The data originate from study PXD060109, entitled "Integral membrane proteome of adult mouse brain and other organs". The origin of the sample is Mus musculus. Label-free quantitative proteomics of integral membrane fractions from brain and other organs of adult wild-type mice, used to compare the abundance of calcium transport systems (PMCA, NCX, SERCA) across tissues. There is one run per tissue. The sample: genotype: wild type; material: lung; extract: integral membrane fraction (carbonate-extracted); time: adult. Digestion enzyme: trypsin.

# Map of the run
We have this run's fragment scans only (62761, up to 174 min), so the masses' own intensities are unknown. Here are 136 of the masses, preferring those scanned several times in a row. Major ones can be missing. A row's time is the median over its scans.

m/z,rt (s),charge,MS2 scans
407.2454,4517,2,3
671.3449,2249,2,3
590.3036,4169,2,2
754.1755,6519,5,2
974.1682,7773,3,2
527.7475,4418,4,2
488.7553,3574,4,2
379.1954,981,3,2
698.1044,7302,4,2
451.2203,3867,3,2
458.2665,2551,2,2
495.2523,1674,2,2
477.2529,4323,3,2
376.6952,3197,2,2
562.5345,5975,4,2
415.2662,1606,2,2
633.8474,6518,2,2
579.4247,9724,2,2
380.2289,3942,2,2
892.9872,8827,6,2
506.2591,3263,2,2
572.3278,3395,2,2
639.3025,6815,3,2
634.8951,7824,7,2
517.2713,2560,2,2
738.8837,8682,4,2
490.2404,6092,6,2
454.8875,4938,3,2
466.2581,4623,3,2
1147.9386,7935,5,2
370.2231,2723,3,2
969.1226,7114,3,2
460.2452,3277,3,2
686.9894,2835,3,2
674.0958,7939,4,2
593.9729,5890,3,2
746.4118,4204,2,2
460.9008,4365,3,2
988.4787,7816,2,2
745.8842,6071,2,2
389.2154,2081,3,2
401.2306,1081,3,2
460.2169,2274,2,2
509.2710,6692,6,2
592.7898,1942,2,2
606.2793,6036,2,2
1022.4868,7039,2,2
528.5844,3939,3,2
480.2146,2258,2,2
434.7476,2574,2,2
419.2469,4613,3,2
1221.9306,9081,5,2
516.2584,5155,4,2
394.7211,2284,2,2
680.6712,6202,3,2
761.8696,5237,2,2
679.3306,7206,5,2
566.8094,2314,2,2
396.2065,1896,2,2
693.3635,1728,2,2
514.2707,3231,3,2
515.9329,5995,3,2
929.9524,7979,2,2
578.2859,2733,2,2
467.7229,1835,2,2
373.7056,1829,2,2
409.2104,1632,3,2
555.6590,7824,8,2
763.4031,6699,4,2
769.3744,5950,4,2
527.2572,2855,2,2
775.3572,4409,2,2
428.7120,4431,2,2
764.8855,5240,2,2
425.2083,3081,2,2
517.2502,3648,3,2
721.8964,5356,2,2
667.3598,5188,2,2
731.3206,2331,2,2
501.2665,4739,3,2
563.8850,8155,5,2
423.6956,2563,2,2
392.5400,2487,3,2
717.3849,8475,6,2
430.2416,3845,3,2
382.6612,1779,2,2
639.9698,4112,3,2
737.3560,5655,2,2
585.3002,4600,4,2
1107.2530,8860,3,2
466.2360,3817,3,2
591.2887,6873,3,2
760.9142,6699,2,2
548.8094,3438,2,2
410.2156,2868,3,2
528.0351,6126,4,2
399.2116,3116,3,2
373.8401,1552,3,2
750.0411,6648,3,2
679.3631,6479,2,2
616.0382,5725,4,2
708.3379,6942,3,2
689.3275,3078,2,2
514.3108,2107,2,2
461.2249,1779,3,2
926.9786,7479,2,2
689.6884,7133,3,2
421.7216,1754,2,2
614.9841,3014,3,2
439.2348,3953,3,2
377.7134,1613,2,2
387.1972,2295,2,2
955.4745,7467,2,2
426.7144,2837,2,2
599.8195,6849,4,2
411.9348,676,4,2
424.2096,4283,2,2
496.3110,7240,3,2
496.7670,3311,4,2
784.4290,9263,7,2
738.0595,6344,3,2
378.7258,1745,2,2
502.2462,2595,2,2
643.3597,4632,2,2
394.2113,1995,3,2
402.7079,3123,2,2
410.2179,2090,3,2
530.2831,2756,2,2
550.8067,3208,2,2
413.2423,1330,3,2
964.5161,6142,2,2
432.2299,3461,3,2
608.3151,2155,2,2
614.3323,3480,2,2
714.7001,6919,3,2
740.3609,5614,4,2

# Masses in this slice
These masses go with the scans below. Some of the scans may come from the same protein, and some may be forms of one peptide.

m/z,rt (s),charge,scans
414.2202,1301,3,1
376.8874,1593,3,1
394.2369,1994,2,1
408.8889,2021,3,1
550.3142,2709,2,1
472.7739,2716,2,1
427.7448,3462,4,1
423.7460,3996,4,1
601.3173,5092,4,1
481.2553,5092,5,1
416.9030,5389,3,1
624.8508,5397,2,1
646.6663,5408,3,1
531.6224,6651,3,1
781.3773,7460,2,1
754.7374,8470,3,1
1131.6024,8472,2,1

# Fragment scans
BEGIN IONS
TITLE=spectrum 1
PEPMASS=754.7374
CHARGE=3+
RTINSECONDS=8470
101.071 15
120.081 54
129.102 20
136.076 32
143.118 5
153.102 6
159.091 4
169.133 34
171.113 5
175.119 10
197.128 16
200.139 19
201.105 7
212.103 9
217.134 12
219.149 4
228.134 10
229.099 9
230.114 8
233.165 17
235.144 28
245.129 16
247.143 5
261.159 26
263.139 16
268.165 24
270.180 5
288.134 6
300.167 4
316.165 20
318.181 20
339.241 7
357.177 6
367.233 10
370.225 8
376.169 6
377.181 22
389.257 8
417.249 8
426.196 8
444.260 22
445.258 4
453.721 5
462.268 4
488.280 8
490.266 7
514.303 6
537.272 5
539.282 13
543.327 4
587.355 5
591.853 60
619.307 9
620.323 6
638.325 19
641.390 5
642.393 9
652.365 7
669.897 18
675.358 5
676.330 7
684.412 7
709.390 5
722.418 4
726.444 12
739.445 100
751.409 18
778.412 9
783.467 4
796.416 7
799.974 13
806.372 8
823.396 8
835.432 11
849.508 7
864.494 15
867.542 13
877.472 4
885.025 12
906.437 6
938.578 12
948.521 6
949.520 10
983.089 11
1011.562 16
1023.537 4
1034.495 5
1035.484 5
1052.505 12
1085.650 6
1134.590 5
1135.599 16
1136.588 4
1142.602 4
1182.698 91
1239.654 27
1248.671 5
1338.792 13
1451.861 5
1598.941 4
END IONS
Peaks accounted for:
immonium Q: 101.07
immonium F: 120.08
y1: 175.12
b2: 212.10
b4: 426.20
y4: 537.27
b5: 539.28
y5: 638.33
b6: 652.37
y11-H2O++: 675.36
b7: 709.39
y6: 751.41
b8-H2O: 778.41
b8: 796.42
y7: 864.49
b9-H2O: 877.47
y8: 1011.56
b10: 1023.54
y9: 1142.60
y10: 1239.65
Peptide candidates:
1) NPDVLLGSVQPMFLLTNTFR [99%]
Another precursor seems to contribute: YVNLEGFTQPVAVFLGVPFAKPPLGSLR (4+, m/z 754.92): b2 263.14, b3 377.18, b4 490.27, b5 619.31, y6 642.39, b6 676.33, y7 739.45, b7 823.40, y8 867.54, y9 938.58, b9 1052.51, y10 1085.65, y11 1182.70, y13 1338.79, y15 1598.94

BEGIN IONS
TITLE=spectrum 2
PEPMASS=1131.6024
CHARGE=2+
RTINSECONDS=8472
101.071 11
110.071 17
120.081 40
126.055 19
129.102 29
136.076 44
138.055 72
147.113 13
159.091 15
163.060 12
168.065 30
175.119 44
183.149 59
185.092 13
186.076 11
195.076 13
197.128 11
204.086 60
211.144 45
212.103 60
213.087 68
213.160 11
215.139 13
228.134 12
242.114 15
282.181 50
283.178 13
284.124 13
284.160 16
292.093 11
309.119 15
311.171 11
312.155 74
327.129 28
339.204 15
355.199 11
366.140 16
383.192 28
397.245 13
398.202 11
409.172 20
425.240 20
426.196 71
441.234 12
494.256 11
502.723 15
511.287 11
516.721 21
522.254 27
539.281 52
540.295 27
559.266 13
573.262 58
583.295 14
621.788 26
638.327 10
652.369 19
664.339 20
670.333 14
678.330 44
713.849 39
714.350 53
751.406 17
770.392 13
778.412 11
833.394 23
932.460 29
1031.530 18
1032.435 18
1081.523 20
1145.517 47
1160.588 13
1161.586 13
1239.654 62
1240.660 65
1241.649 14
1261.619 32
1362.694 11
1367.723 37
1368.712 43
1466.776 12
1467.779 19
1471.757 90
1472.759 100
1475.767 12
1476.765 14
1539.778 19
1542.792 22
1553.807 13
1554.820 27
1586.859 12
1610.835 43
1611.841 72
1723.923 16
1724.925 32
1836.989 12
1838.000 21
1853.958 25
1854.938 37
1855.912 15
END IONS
Same neutral mass as scan 1, in a different charge state and at about the same time. The peaks in common include that scan's b2, b4, b5, b6, y1, y5, y6 and y10.
Peaks accounted for:
immonium Q: 101.07
immonium F: 120.08
y1: 175.12
b2-NH3: 195.08
b2: 212.10
b3-H2O: 309.12
internal PDV: 312.16
b3: 327.13
a4: 398.20
b4-NH3: 409.17
internal PDVL: 425.24
b4: 426.20
a5: 511.29
b5-NH3: 522.25
b5: 539.28
y5: 638.33
b6: 652.37
y6: 751.41
b8-H2O: 778.41
y10: 1239.65
y10 13C: 1240.66
y11: 1367.72
y12: 1466.78
y12 13C: 1467.78
y13: 1553.81
y14: 1610.84
y14 13C: 1611.84
y15: 1723.92
y15 13C: 1724.93
y16: 1836.99
y16 13C: 1838.00
Peptide candidates:
1) NPDVLLGSVQPMFLLTNTFR [99%]

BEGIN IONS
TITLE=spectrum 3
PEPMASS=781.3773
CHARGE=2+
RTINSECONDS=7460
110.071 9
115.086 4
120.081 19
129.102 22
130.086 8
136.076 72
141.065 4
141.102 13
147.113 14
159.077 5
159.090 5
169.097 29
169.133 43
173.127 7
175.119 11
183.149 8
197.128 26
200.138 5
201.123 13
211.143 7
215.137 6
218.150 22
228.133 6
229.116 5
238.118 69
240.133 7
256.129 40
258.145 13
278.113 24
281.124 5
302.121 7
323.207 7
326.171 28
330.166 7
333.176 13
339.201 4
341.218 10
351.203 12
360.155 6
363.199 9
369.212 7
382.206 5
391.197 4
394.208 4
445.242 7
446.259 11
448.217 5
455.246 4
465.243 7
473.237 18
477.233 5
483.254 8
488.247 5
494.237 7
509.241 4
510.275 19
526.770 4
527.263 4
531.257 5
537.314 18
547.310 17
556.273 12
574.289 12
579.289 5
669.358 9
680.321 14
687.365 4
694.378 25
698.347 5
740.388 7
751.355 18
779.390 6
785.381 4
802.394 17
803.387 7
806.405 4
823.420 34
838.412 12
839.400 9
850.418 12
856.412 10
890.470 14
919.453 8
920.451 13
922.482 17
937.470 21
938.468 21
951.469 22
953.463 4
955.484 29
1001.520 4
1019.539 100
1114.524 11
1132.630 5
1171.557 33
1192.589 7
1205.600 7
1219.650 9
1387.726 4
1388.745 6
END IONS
Peaks accounted for:
immonium Y: 136.08
immonium W: 159.09
y1: 175.12
b3: 278.11
y3: 363.20
b4: 391.20
b5: 448.22
y4: 494.24
y5: 680.32
y6: 751.36
y7: 850.42
y8: 951.47
y9: 1114.52
y10: 1171.56
Peptide candidates:
1) GGYLGYTVAWMTSR [99%]
Another precursor seems to contribute: ASGPGLNTTGVPASLPVEFTIDAK (3+, m/z 781.41): y1 147.11, b2 159.08, y2 218.15, y3 333.18, y4 446.26, b6 483.25, y5 547.31, y6 694.38, b8 698.35, y7 823.42, b10 856.41, y8 922.48, b11 955.48, y9 1019.54, y10 1132.63, y11 1219.65

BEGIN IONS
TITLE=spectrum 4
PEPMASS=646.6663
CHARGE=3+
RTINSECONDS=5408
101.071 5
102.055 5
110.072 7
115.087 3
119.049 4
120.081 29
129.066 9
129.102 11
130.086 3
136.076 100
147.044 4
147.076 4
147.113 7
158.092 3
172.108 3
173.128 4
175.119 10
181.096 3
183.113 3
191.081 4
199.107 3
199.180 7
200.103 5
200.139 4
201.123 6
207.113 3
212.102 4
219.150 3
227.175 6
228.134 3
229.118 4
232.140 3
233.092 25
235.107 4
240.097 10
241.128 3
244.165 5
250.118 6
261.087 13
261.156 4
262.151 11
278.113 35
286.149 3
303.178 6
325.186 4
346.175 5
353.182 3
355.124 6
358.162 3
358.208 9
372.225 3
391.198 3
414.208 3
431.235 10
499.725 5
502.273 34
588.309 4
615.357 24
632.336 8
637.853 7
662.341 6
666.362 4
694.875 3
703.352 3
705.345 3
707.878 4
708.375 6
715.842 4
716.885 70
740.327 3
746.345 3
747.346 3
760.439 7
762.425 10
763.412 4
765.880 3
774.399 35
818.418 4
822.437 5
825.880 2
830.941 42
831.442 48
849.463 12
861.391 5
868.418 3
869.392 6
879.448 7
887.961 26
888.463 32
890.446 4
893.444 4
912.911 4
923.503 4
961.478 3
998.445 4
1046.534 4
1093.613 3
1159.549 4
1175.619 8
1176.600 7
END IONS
Peaks accounted for:
immonium Q: 101.07
immonium F: 120.08
internal AG: 129.07
immonium Y: 136.08
y1-NH3: 158.09
internal AQ-CO: 172.11
y1: 175.12
internal PT-H2O: 181.10
internal PT: 199.11
internal AQ: 200.10
internal NL-CO: 200.14
internal LD-CO: 201.12
internal SF-CO: 207.11
internal NL: 228.13
internal LD: 229.12
y2: 232.14
internal SF: 235.11
a2: 250.12
b2-NH3: 261.09
b2: 278.11
y3-NH3: 286.15
y3: 303.18
b3: 391.20
y4-NH3: 414.21
y4: 431.24
y5: 502.27
y11++: 588.31
y6: 615.36
y12++: 666.36
y13-H2O++: 707.88
y13-NH3++: 708.38
y13++: 716.89
b6-NH3: 746.35
y7: 762.43
y14-NH3++: 765.88
y14++: 774.40
y15++: 830.94
y8-H2O: 831.44
y8: 849.46
y16-NH3++: 879.45
y16++: 887.96
y16++ 13C: 888.46
b8: 961.48
y11: 1175.62
Peptide candidates:
1) YNLDTRPTQSFLAQAGR [99%]

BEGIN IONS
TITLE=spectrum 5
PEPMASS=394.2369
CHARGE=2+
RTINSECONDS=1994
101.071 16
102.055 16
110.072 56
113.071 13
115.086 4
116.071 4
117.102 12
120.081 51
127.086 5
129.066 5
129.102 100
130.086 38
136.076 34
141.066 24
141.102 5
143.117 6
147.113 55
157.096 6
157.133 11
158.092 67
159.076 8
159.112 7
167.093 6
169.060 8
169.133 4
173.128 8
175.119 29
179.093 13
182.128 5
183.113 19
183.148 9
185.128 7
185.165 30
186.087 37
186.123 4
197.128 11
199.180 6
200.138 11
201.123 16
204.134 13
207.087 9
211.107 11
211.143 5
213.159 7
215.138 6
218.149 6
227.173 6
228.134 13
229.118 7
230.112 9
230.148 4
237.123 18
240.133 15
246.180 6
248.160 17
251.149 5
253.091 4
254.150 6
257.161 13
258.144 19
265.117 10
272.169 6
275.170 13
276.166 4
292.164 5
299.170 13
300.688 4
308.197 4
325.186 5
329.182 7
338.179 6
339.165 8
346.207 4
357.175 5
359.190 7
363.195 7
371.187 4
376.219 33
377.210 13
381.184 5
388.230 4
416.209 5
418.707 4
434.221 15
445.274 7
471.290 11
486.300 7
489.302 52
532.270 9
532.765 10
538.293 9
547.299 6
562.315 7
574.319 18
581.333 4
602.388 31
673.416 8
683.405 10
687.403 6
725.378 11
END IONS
Peaks accounted for:
immonium Q: 101.07
y1-H2O: 129.10
y1-NH3: 130.09
y1: 147.11
a2: 158.09
b2-NH3: 169.06
b2: 186.09
y2-H2O: 257.16
y2-NH3: 258.14
y2: 275.17
b3: 299.17
y3-NH3: 359.19
y3: 376.22
y4-H2O: 471.29
y4: 489.30
y5: 602.39
y6: 673.42
Peptide candidates:
1) NAILTQK [99%]

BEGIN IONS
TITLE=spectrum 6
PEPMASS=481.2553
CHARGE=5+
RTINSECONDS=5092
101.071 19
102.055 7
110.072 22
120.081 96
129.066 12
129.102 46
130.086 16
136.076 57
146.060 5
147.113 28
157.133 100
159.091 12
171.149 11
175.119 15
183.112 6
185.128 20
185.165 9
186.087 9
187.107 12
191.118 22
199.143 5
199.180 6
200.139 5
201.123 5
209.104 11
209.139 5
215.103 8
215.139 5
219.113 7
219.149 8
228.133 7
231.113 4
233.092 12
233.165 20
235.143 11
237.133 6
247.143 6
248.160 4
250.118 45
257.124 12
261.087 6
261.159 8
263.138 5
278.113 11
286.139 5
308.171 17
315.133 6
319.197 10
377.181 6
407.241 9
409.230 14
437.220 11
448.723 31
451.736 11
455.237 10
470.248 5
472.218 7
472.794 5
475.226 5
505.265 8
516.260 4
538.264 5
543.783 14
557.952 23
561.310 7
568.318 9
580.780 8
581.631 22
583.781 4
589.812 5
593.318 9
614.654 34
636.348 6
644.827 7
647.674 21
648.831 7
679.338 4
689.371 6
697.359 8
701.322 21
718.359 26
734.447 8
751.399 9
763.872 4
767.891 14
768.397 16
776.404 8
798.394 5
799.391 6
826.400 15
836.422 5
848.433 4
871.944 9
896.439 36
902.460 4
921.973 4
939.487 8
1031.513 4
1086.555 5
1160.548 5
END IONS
Peaks accounted for:
internal GA-CO: 101.07
immonium E: 102.06
immonium H: 110.07
immonium F: 120.08
internal GA: 129.07
y1-H2O: 129.10
y1-NH3: 130.09
immonium Y: 136.08
y1: 147.11
a2: 157.13
internal VV-CO: 171.15
b2: 185.13
internal VV: 199.14
internal IN-CO: 200.14
y4-NH3++: 209.10
internal HV-CO: 209.14
internal VF-CO: 219.15
internal IN: 228.13
internal YV-CO: 235.14
internal HV: 237.13
internal VF: 247.14
y2: 248.16
internal NY-CO: 250.12
internal YV: 263.14
internal NY: 278.11
internal VAH: 308.17
y3: 319.20
internal NYV: 377.18
internal VVAH: 407.24
y9++: 451.74
internal AHVF: 455.24
y10++: 516.26
y15+++: 557.95
b5: 561.31
y11++: 580.78
y16+++: 581.63
y17+++: 614.65
y12++: 644.83
y18+++: 647.67
y13++: 718.36
y14++: 767.89
y14++ 13C: 768.40
y15++: 836.42
y16++: 871.94
y9: 902.46
y10: 1031.51
y11: 1160.55
Peptide candidates:
1) AINYVVAHVFKEESGARPDATK [99%]

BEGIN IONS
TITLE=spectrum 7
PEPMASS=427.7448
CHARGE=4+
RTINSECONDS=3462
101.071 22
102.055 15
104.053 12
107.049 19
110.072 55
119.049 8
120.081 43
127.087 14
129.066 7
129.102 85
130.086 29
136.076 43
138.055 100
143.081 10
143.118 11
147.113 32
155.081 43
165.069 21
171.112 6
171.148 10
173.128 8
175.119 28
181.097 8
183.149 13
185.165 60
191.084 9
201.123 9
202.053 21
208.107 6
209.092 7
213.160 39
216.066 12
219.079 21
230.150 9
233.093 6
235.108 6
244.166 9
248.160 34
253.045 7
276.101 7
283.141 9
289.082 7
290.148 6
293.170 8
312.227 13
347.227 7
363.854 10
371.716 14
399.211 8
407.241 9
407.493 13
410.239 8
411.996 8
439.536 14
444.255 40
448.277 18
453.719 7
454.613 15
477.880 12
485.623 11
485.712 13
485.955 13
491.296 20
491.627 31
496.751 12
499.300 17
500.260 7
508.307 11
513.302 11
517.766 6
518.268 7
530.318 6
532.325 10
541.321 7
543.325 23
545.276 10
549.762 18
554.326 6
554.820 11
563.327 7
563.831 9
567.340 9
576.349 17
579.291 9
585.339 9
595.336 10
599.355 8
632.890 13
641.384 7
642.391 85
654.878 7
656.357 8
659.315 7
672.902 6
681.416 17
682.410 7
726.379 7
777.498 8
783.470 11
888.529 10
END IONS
Peaks accounted for:
immonium Q: 101.07
immonium M: 104.05
immonium H: 110.07
y1-H2O: 129.10
y1-NH3: 130.09
y1: 147.11
b2-CH4SO: 155.08
a2: 191.08
b2: 219.08
y2-H2O: 230.15
y2: 248.16
b3-CH4SO: 283.14
y5++: 293.17
y3: 347.23
y4: 448.28
y12+++: 454.61
y10-H2O++: 567.34
y10++: 576.35
y5: 585.34
y11++: 632.89
y12-NH3++: 672.90
y12++: 681.42
Peptide candidates:
1) AM(ox)QPILRPSIHTVTK [99%]
Another precursor seems to contribute: VIVVPTAR (2+, m/z 427.78): y1 175.12, b2 213.16, b3 312.23, y4 444.26, y5 543.33, y6 642.39

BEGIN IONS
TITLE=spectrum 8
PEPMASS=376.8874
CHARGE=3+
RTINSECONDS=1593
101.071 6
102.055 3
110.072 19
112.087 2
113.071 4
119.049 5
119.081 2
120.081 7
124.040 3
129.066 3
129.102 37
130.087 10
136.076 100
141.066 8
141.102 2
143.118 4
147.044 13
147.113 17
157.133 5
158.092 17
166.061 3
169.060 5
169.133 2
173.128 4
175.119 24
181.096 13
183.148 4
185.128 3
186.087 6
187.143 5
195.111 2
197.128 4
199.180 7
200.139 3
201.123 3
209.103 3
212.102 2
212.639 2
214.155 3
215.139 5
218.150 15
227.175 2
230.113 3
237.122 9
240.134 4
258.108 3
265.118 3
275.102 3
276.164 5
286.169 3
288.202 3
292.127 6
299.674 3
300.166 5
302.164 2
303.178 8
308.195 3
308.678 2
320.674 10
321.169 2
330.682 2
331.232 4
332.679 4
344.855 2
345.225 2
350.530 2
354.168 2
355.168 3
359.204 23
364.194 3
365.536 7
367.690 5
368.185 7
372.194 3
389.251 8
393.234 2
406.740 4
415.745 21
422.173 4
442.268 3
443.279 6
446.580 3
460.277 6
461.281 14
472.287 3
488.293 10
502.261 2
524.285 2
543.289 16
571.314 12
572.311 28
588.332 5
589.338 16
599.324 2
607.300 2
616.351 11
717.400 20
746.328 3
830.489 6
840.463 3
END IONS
Compared with scan 5, the neutral mass is about 341.18 Da heavier. Shared peaks include scan 5's b2. Shifted by that mass: scan 5's y1 to 488.29 (y3 here), y2 to 616.35 (y4 here), y3 to 717.40 (y5 here), y4 to 830.49 (y6 here).
Peaks accounted for:
immonium Q: 101.07
immonium R-NH3: 112.09
a2: 158.09
b2-NH3: 169.06
y1: 175.12
b2: 186.09
y4-NH3++: 300.17
y2: 303.18
y4++: 308.68
y5++: 359.20
y6-H2O++: 406.74
y6++: 415.75
y7++: 472.29
y3: 488.29
internal TQK(cam)Q: 543.29
y4-NH3: 599.32
y4: 616.35
y5: 717.40
y6: 830.49
Peptide candidates:
1) NAILTQK(cam)QR [90%]

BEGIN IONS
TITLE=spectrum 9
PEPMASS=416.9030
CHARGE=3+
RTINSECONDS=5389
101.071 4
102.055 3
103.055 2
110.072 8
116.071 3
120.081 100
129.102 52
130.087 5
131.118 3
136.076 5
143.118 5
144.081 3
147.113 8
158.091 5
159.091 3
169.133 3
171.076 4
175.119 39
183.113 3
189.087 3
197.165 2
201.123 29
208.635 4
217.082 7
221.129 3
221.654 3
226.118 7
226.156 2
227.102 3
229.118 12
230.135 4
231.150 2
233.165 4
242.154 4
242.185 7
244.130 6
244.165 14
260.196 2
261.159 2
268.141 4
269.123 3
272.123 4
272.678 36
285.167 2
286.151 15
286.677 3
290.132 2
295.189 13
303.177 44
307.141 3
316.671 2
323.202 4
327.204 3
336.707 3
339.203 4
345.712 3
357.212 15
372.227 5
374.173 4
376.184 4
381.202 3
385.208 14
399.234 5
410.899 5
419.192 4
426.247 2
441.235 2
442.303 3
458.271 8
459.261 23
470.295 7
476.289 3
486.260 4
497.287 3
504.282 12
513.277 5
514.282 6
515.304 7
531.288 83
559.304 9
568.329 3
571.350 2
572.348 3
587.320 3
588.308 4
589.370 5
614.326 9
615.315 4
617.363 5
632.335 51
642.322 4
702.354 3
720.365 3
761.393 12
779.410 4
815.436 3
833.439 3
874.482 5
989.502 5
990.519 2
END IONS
Peaks accounted for:
immonium Q: 101.07
immonium F: 120.08
y1-NH3: 158.09
y1: 175.12
internal TD-CO: 189.09
internal DL-CO: 201.12
y3++: 208.64
internal TD: 217.08
internal DL: 229.12
internal LF-CO: 233.17
b2: 242.19
internal KD: 244.13
internal LF: 261.16
y2-H2O: 285.17
y2-NH3: 286.15
y2: 303.18
y5++: 316.67
b3-H2O: 339.20
b3: 357.21
internal DLF: 376.18
y6-H2O++: 381.20
y3-NH3: 399.23
p-H2O+++: 410.90
a4: 442.30
b4: 470.30
internal KDLF: 504.28
y4-H2O: 513.28
y4: 531.29
y9-H2O++: 559.30
a5: 589.37
y5-H2O: 614.33
y5-NH3: 615.32
b5: 617.36
y5: 632.34
y6-H2O: 761.39
y6: 779.41
b7-H2O: 815.44
b7: 833.44
y7-H2O: 874.48
y8-H2O: 989.50
Peptide candidates:
1) LKDLFTDLQR [99%]

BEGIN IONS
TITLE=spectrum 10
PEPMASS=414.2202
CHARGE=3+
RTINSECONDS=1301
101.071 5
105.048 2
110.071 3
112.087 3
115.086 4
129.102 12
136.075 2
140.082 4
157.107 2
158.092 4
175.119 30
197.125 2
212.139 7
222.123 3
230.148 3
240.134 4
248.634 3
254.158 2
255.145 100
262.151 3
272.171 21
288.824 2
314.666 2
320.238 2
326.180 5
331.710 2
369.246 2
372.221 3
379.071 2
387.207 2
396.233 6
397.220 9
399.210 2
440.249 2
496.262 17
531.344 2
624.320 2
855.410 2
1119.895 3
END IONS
Peaks accounted for:
immonium Q: 101.07
immonium H: 110.07
immonium R-NH3: 112.09
y1-H2O: 157.11
y1-NH3: 158.09
y1: 175.12
y4++: 248.63
y2: 262.15
y3: 399.21
b4-CH4SO: 440.25
y4: 496.26
y5: 624.32
Peptide candidates:
1) KVEM(ox)LQPHSR [99%]

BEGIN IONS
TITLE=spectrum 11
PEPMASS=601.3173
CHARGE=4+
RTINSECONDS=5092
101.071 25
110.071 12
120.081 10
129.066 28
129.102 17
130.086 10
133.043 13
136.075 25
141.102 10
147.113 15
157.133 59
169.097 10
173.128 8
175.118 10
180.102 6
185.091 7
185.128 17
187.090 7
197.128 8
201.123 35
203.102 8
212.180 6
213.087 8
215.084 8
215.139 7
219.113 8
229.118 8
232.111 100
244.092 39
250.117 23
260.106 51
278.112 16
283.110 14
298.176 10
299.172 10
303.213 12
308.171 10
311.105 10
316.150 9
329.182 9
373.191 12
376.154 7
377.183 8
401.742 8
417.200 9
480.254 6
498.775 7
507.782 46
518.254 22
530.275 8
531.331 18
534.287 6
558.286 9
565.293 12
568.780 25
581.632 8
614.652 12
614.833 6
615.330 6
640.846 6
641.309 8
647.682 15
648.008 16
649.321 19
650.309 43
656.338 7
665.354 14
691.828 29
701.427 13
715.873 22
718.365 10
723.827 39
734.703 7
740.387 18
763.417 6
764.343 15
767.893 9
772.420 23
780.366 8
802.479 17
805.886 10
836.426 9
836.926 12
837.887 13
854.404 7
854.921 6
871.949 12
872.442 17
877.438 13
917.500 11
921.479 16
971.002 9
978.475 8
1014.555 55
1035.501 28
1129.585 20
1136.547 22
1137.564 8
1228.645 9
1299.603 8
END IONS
Same neutral mass as scan 6, in a different charge state and at about the same time. Recurring here: that scan's y1, y13++, y14++, y15++, y16++, y16+++, y17+++ and y18+++.
Peaks accounted for:
immonium H: 110.07
immonium F: 120.08
y1-H2O: 129.10
y1-NH3: 130.09
immonium Y: 136.08
y1: 147.11
a2: 157.13
b2: 185.13
b3: 299.17
y4-NH3: 417.20
y16+++: 581.63
y17+++: 614.65
y18+++: 647.68
y13++: 718.37
y14++: 767.89
y15++: 836.43
y15++ 13C: 836.93
y16++: 871.95
y17++: 921.48
y18++: 971.00
Peptide candidates:
1) AINYVVAHVFKEESGARPDATK [90%]
Another precursor seems to contribute: C(cam)VLTTVDPDTGIIDRK (3+, m/z 601.65): b2 260.11, y2 303.21, b3 373.19, y6 701.43, y7 802.48, y8 917.50, y9 1014.56, y10 1129.59, y11 1228.65

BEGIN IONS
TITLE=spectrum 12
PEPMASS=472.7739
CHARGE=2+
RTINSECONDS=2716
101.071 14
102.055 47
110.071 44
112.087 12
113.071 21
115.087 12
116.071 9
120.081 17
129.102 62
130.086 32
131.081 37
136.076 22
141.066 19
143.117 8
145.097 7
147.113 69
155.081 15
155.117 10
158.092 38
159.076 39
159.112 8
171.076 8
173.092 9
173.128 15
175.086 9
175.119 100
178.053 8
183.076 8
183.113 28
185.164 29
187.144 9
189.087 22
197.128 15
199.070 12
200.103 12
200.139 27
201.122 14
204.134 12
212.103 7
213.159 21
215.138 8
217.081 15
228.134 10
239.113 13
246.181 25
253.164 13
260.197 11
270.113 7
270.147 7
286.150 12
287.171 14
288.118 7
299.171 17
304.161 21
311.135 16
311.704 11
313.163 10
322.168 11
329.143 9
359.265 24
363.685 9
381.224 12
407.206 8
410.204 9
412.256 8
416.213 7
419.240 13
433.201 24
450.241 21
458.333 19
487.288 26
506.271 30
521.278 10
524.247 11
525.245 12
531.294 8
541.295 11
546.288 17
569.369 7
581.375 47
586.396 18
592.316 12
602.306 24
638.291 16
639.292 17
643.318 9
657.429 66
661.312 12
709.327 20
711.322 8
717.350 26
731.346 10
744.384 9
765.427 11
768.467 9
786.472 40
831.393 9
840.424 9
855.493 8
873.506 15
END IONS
Peaks accounted for:
immonium Q: 101.07
immonium E: 102.06
y1-H2O: 129.10
y1-NH3: 130.09
a2: 131.08
b2-H2O: 141.07
y1: 147.11
b2: 159.08
y2: 246.18
b3: 288.12
internal AQV: 299.17
internal EAQ-H2O: 311.14
internal EAQ: 329.14
y3: 359.27
internal AQVL: 412.26
y4: 458.33
y5-NH3: 569.37
y5: 586.40
y6: 657.43
y7-H2O: 768.47
y7: 786.47
y8-H2O: 855.49
y8: 873.51
Peptide candidates:
1) ASEAQVLVK [99%]

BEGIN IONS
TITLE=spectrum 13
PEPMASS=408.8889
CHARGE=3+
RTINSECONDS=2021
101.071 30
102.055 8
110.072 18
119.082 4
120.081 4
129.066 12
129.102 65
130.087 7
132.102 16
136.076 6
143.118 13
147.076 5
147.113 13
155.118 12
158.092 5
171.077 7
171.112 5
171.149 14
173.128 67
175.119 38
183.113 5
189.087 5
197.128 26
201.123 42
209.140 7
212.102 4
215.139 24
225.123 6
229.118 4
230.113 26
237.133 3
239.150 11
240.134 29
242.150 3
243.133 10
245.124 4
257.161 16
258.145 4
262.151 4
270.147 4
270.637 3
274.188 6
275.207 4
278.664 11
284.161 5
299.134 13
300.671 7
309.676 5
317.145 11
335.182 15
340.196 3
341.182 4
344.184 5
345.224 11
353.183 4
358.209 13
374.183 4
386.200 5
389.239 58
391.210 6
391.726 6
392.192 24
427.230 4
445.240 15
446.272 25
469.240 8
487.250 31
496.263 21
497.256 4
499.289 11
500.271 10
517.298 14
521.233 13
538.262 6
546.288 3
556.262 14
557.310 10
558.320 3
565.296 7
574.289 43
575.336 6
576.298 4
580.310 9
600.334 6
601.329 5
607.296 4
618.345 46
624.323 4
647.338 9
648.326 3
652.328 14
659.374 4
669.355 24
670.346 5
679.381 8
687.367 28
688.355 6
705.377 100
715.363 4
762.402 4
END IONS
Compared with scan 10, the neutral mass is about 15.99 Da lighter. The peaks in common include that scan's y1, y2, y4 and y5.
Peaks accounted for:
immonium Q: 101.07
immonium E: 102.06
immonium H: 110.07
y1-NH3: 158.09
y1: 175.12
y2-NH3: 245.12
y2: 262.15
y4: 496.26
y5-NH3: 607.30
y5: 624.32
Peptide candidates:
1) KVEMLQPHSR [90%]
Another precursor seems to contribute: ISTQKEI (2+, m/z 409.73): y1 132.10, b2 201.12, y3 389.24, y4 517.30, b5 558.32, y5 618.35, b6 687.37, y6 705.38

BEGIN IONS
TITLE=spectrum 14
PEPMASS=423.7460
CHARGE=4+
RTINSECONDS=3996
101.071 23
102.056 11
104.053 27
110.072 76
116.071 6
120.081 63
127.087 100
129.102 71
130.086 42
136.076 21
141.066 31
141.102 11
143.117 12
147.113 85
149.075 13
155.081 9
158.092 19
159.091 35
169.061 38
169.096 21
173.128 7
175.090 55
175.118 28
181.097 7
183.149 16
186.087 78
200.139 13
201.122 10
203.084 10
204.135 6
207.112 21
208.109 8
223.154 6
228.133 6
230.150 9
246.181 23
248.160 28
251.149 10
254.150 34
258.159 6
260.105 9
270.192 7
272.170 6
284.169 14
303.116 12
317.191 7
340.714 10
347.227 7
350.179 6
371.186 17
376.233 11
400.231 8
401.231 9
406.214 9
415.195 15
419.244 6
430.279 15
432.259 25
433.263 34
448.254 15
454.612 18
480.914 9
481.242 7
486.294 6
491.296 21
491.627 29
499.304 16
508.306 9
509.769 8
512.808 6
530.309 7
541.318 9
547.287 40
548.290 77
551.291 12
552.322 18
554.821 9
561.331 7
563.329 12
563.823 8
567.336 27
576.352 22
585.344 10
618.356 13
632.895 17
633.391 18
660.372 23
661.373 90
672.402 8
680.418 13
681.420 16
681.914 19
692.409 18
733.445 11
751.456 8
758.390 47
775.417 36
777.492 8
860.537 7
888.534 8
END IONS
Relative to scan 7, this peptide measures about 16.00 Da lighter. Shared peaks include that scan's y1, y2, y3, y5, y10++, y11++, y12++ and y12+++. Shifted by that mass: scan 7's b2 to 203.08.
Peaks accounted for:
immonium Q: 101.07
immonium M: 104.05
immonium H: 110.07
y2-NH3++: 116.07
y1-H2O: 129.10
y1-NH3: 130.09
y1: 147.11
a2: 175.09
b2: 203.08
y2-H2O: 230.15
y2: 248.16
y5-H2O++: 284.17
y6-H2O++: 340.71
y3: 347.23
p-H2O++++: 419.24
y12+++: 454.61
y10-H2O++: 567.34
y10++: 576.35
y5: 585.34
y11++: 632.90
y11++ 13C: 633.39
y12-H2O++: 672.40
y6-H2O: 680.42
y12++: 681.42
Peptide candidates:
1) AMQPILRPSIHTVTK [99%]

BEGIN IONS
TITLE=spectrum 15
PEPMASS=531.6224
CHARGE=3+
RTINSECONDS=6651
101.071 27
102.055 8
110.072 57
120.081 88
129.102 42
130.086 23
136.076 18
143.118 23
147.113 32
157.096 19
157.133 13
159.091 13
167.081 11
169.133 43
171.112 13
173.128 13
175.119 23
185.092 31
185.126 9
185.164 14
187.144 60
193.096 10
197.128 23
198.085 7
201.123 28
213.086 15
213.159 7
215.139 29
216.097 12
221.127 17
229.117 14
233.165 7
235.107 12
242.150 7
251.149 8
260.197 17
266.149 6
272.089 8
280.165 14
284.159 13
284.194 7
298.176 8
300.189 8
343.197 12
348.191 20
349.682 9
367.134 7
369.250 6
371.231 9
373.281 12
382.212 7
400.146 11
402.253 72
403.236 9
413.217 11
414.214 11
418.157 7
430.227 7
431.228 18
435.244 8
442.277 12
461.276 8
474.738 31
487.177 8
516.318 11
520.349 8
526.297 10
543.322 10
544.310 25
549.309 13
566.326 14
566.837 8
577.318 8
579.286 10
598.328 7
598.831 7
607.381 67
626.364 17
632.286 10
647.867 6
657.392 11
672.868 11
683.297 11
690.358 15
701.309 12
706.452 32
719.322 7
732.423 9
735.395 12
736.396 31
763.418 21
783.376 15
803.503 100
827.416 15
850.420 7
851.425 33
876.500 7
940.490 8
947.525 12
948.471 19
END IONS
Peaks accounted for:
immonium Q: 101.07
immonium F: 120.08
y1-H2O: 129.10
y1-NH3: 130.09
y1: 147.11
y3++: 187.14
b2-H2O: 197.13
b2: 215.14
y2: 260.20
internal PVS-H2O: 266.15
internal PVS: 284.16
b3: 343.20
internal SFL: 348.19
y3: 373.28
y7++: 402.25
internal QSSD: 418.16
b4: 430.23
internal PVSF: 431.23
internal SFLL: 461.28
y4: 520.35
internal PVSFL: 544.31
y5: 607.38
b6: 632.29
internal PVSFLL: 657.39
b7-H2O: 701.31
y6: 706.45
b7: 719.32
y7: 803.50
Peptide candidates:
1) TLQSSDSAPVSFLLK [99%]

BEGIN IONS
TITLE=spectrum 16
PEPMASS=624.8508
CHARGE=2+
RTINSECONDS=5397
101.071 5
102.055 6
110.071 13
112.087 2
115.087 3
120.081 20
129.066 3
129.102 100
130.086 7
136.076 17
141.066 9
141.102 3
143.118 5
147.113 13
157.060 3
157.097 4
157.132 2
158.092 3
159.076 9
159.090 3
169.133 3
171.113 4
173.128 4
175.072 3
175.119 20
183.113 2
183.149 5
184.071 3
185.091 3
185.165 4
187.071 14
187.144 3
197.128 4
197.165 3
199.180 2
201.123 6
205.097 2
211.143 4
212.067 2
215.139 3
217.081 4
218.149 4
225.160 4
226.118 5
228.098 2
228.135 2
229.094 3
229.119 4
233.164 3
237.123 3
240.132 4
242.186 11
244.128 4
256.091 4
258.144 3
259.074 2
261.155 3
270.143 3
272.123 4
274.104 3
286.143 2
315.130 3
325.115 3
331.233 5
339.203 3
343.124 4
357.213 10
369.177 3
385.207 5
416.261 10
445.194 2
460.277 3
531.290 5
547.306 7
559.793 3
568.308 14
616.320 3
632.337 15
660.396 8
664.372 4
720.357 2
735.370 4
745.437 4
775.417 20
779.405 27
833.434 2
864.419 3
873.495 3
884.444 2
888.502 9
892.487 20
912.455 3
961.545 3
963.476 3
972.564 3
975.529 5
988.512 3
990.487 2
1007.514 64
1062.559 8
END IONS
The same neutral mass as scan 9, at another charge and at about the same time. Shared peaks include that scan's b2, b3, b7, y1, y4, y5 and y6.
Peaks accounted for:
immonium Q: 101.07
immonium R-NH3: 112.09
immonium F: 120.08
y1-NH3: 158.09
y1: 175.12
b2-NH3: 225.16
b2: 242.19
b3-H2O: 339.20
b3: 357.21
y3: 416.26
y4: 531.29
y9-NH3++: 559.79
y9++: 568.31
y5: 632.34
y6: 779.41
b7: 833.43
y7: 892.49
y8-NH3: 990.49
y8: 1007.51
Peptide candidates:
1) LKDLFTDLQR [99%]

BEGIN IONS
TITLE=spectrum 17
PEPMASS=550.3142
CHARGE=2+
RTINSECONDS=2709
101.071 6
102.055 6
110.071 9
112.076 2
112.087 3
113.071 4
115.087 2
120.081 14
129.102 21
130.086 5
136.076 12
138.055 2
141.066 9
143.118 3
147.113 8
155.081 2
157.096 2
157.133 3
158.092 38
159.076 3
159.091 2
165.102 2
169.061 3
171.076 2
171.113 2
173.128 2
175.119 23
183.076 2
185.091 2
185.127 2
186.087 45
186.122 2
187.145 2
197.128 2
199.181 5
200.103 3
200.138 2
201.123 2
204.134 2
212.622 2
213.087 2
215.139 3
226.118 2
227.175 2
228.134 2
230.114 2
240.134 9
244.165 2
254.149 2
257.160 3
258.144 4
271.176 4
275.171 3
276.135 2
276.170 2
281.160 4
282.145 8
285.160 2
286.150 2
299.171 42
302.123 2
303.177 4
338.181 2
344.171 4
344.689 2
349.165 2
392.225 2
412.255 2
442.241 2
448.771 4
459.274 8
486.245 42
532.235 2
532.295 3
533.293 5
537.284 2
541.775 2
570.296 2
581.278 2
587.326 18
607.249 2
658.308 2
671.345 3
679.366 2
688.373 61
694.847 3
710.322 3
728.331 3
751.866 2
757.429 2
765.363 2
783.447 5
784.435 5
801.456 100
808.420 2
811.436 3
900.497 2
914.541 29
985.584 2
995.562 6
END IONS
Compared with scan 8, the neutral mass is about 29.03 Da lighter. Shared peaks include that scan's b2, y1 and y2. Shifted by that mass, divided by the ion's charge: scan 8's y4 to 587.33, y5 to 688.37, y5++ to 344.69, y6 to 801.46.
Peaks accounted for:
immonium Q: 101.07
immonium R-NH3: 112.09
internal AI-CO: 157.13
a2: 158.09
b2-NH3: 169.06
y1: 175.12
internal AI: 185.13
b2: 186.09
internal LT-CO: 187.15
internal LT-H2O: 197.13
internal IL-CO: 199.18
internal LT: 215.14
internal IL: 227.18
internal TQ: 230.11
a3: 271.18
b3-H2O: 281.16
b3-NH3: 282.15
y2-NH3: 286.15
b3: 299.17
y2: 303.18
y5++: 344.69
y6-H2O++: 392.23
b4: 412.26
y3-NH3: 442.24
y7-H2O++: 448.77
y4-NH3: 570.30
y4: 587.33
y5-NH3: 671.35
y5: 688.37
y6-H2O: 783.45
y6-NH3: 784.44
y6: 801.46
y7: 914.54
y8: 985.58
Peptide candidates:
1) NAILTQK(fo)QR [90%]

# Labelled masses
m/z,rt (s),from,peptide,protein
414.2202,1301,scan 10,KVEM(ox)LQPHSR,Itgal
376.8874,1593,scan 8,NAILTQK(cam)QR,Fmo2
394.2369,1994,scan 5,NAILTQK,Fmo2
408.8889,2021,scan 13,KVEMLQPHSR,Itgal
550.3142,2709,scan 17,NAILTQK(fo)QR,Fmo2
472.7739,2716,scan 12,ASEAQVLVK,Itgal
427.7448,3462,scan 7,AM(ox)QPILRPSIHTVTK,Itgal
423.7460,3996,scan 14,AMQPILRPSIHTVTK,Itgal
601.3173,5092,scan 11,AINYVVAHVFKEESGARPDATK,Itgal
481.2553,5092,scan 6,AINYVVAHVFKEESGARPDATK,Itgal
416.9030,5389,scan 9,LKDLFTDLQR,Itgal
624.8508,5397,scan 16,LKDLFTDLQR,Itgal
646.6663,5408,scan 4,YNLDTRPTQSFLAQAGR,Itgal
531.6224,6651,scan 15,TLQSSDSAPVSFLLK,Fmo2
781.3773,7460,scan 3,GGYLGYTVAWMTSR,Itgal
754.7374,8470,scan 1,NPDVLLGSVQPMFLLTNTFR,Itgal
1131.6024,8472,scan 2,NPDVLLGSVQPMFLLTNTFR,Itgal

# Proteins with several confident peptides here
- Scans 1, 2, 3, 4, 6, 7, 9, 10, 11, 12, 13, 14 and 16: 8 peptides of Integrin alpha-L (Itgal, P24063). These scans cover residues 24-40, 214-255, 318-327, 399-412, 746-760, 827-836 and 1069-1077 of its 1162 residues.
- Scans 5, 8, 15 and 17: 3 peptides of Dimethylaniline monooxygenase [N-oxide-forming] 2 (Fmo2, Q8K2I3). These scans cover residues 486-494 and 503-517 of its 535 residues.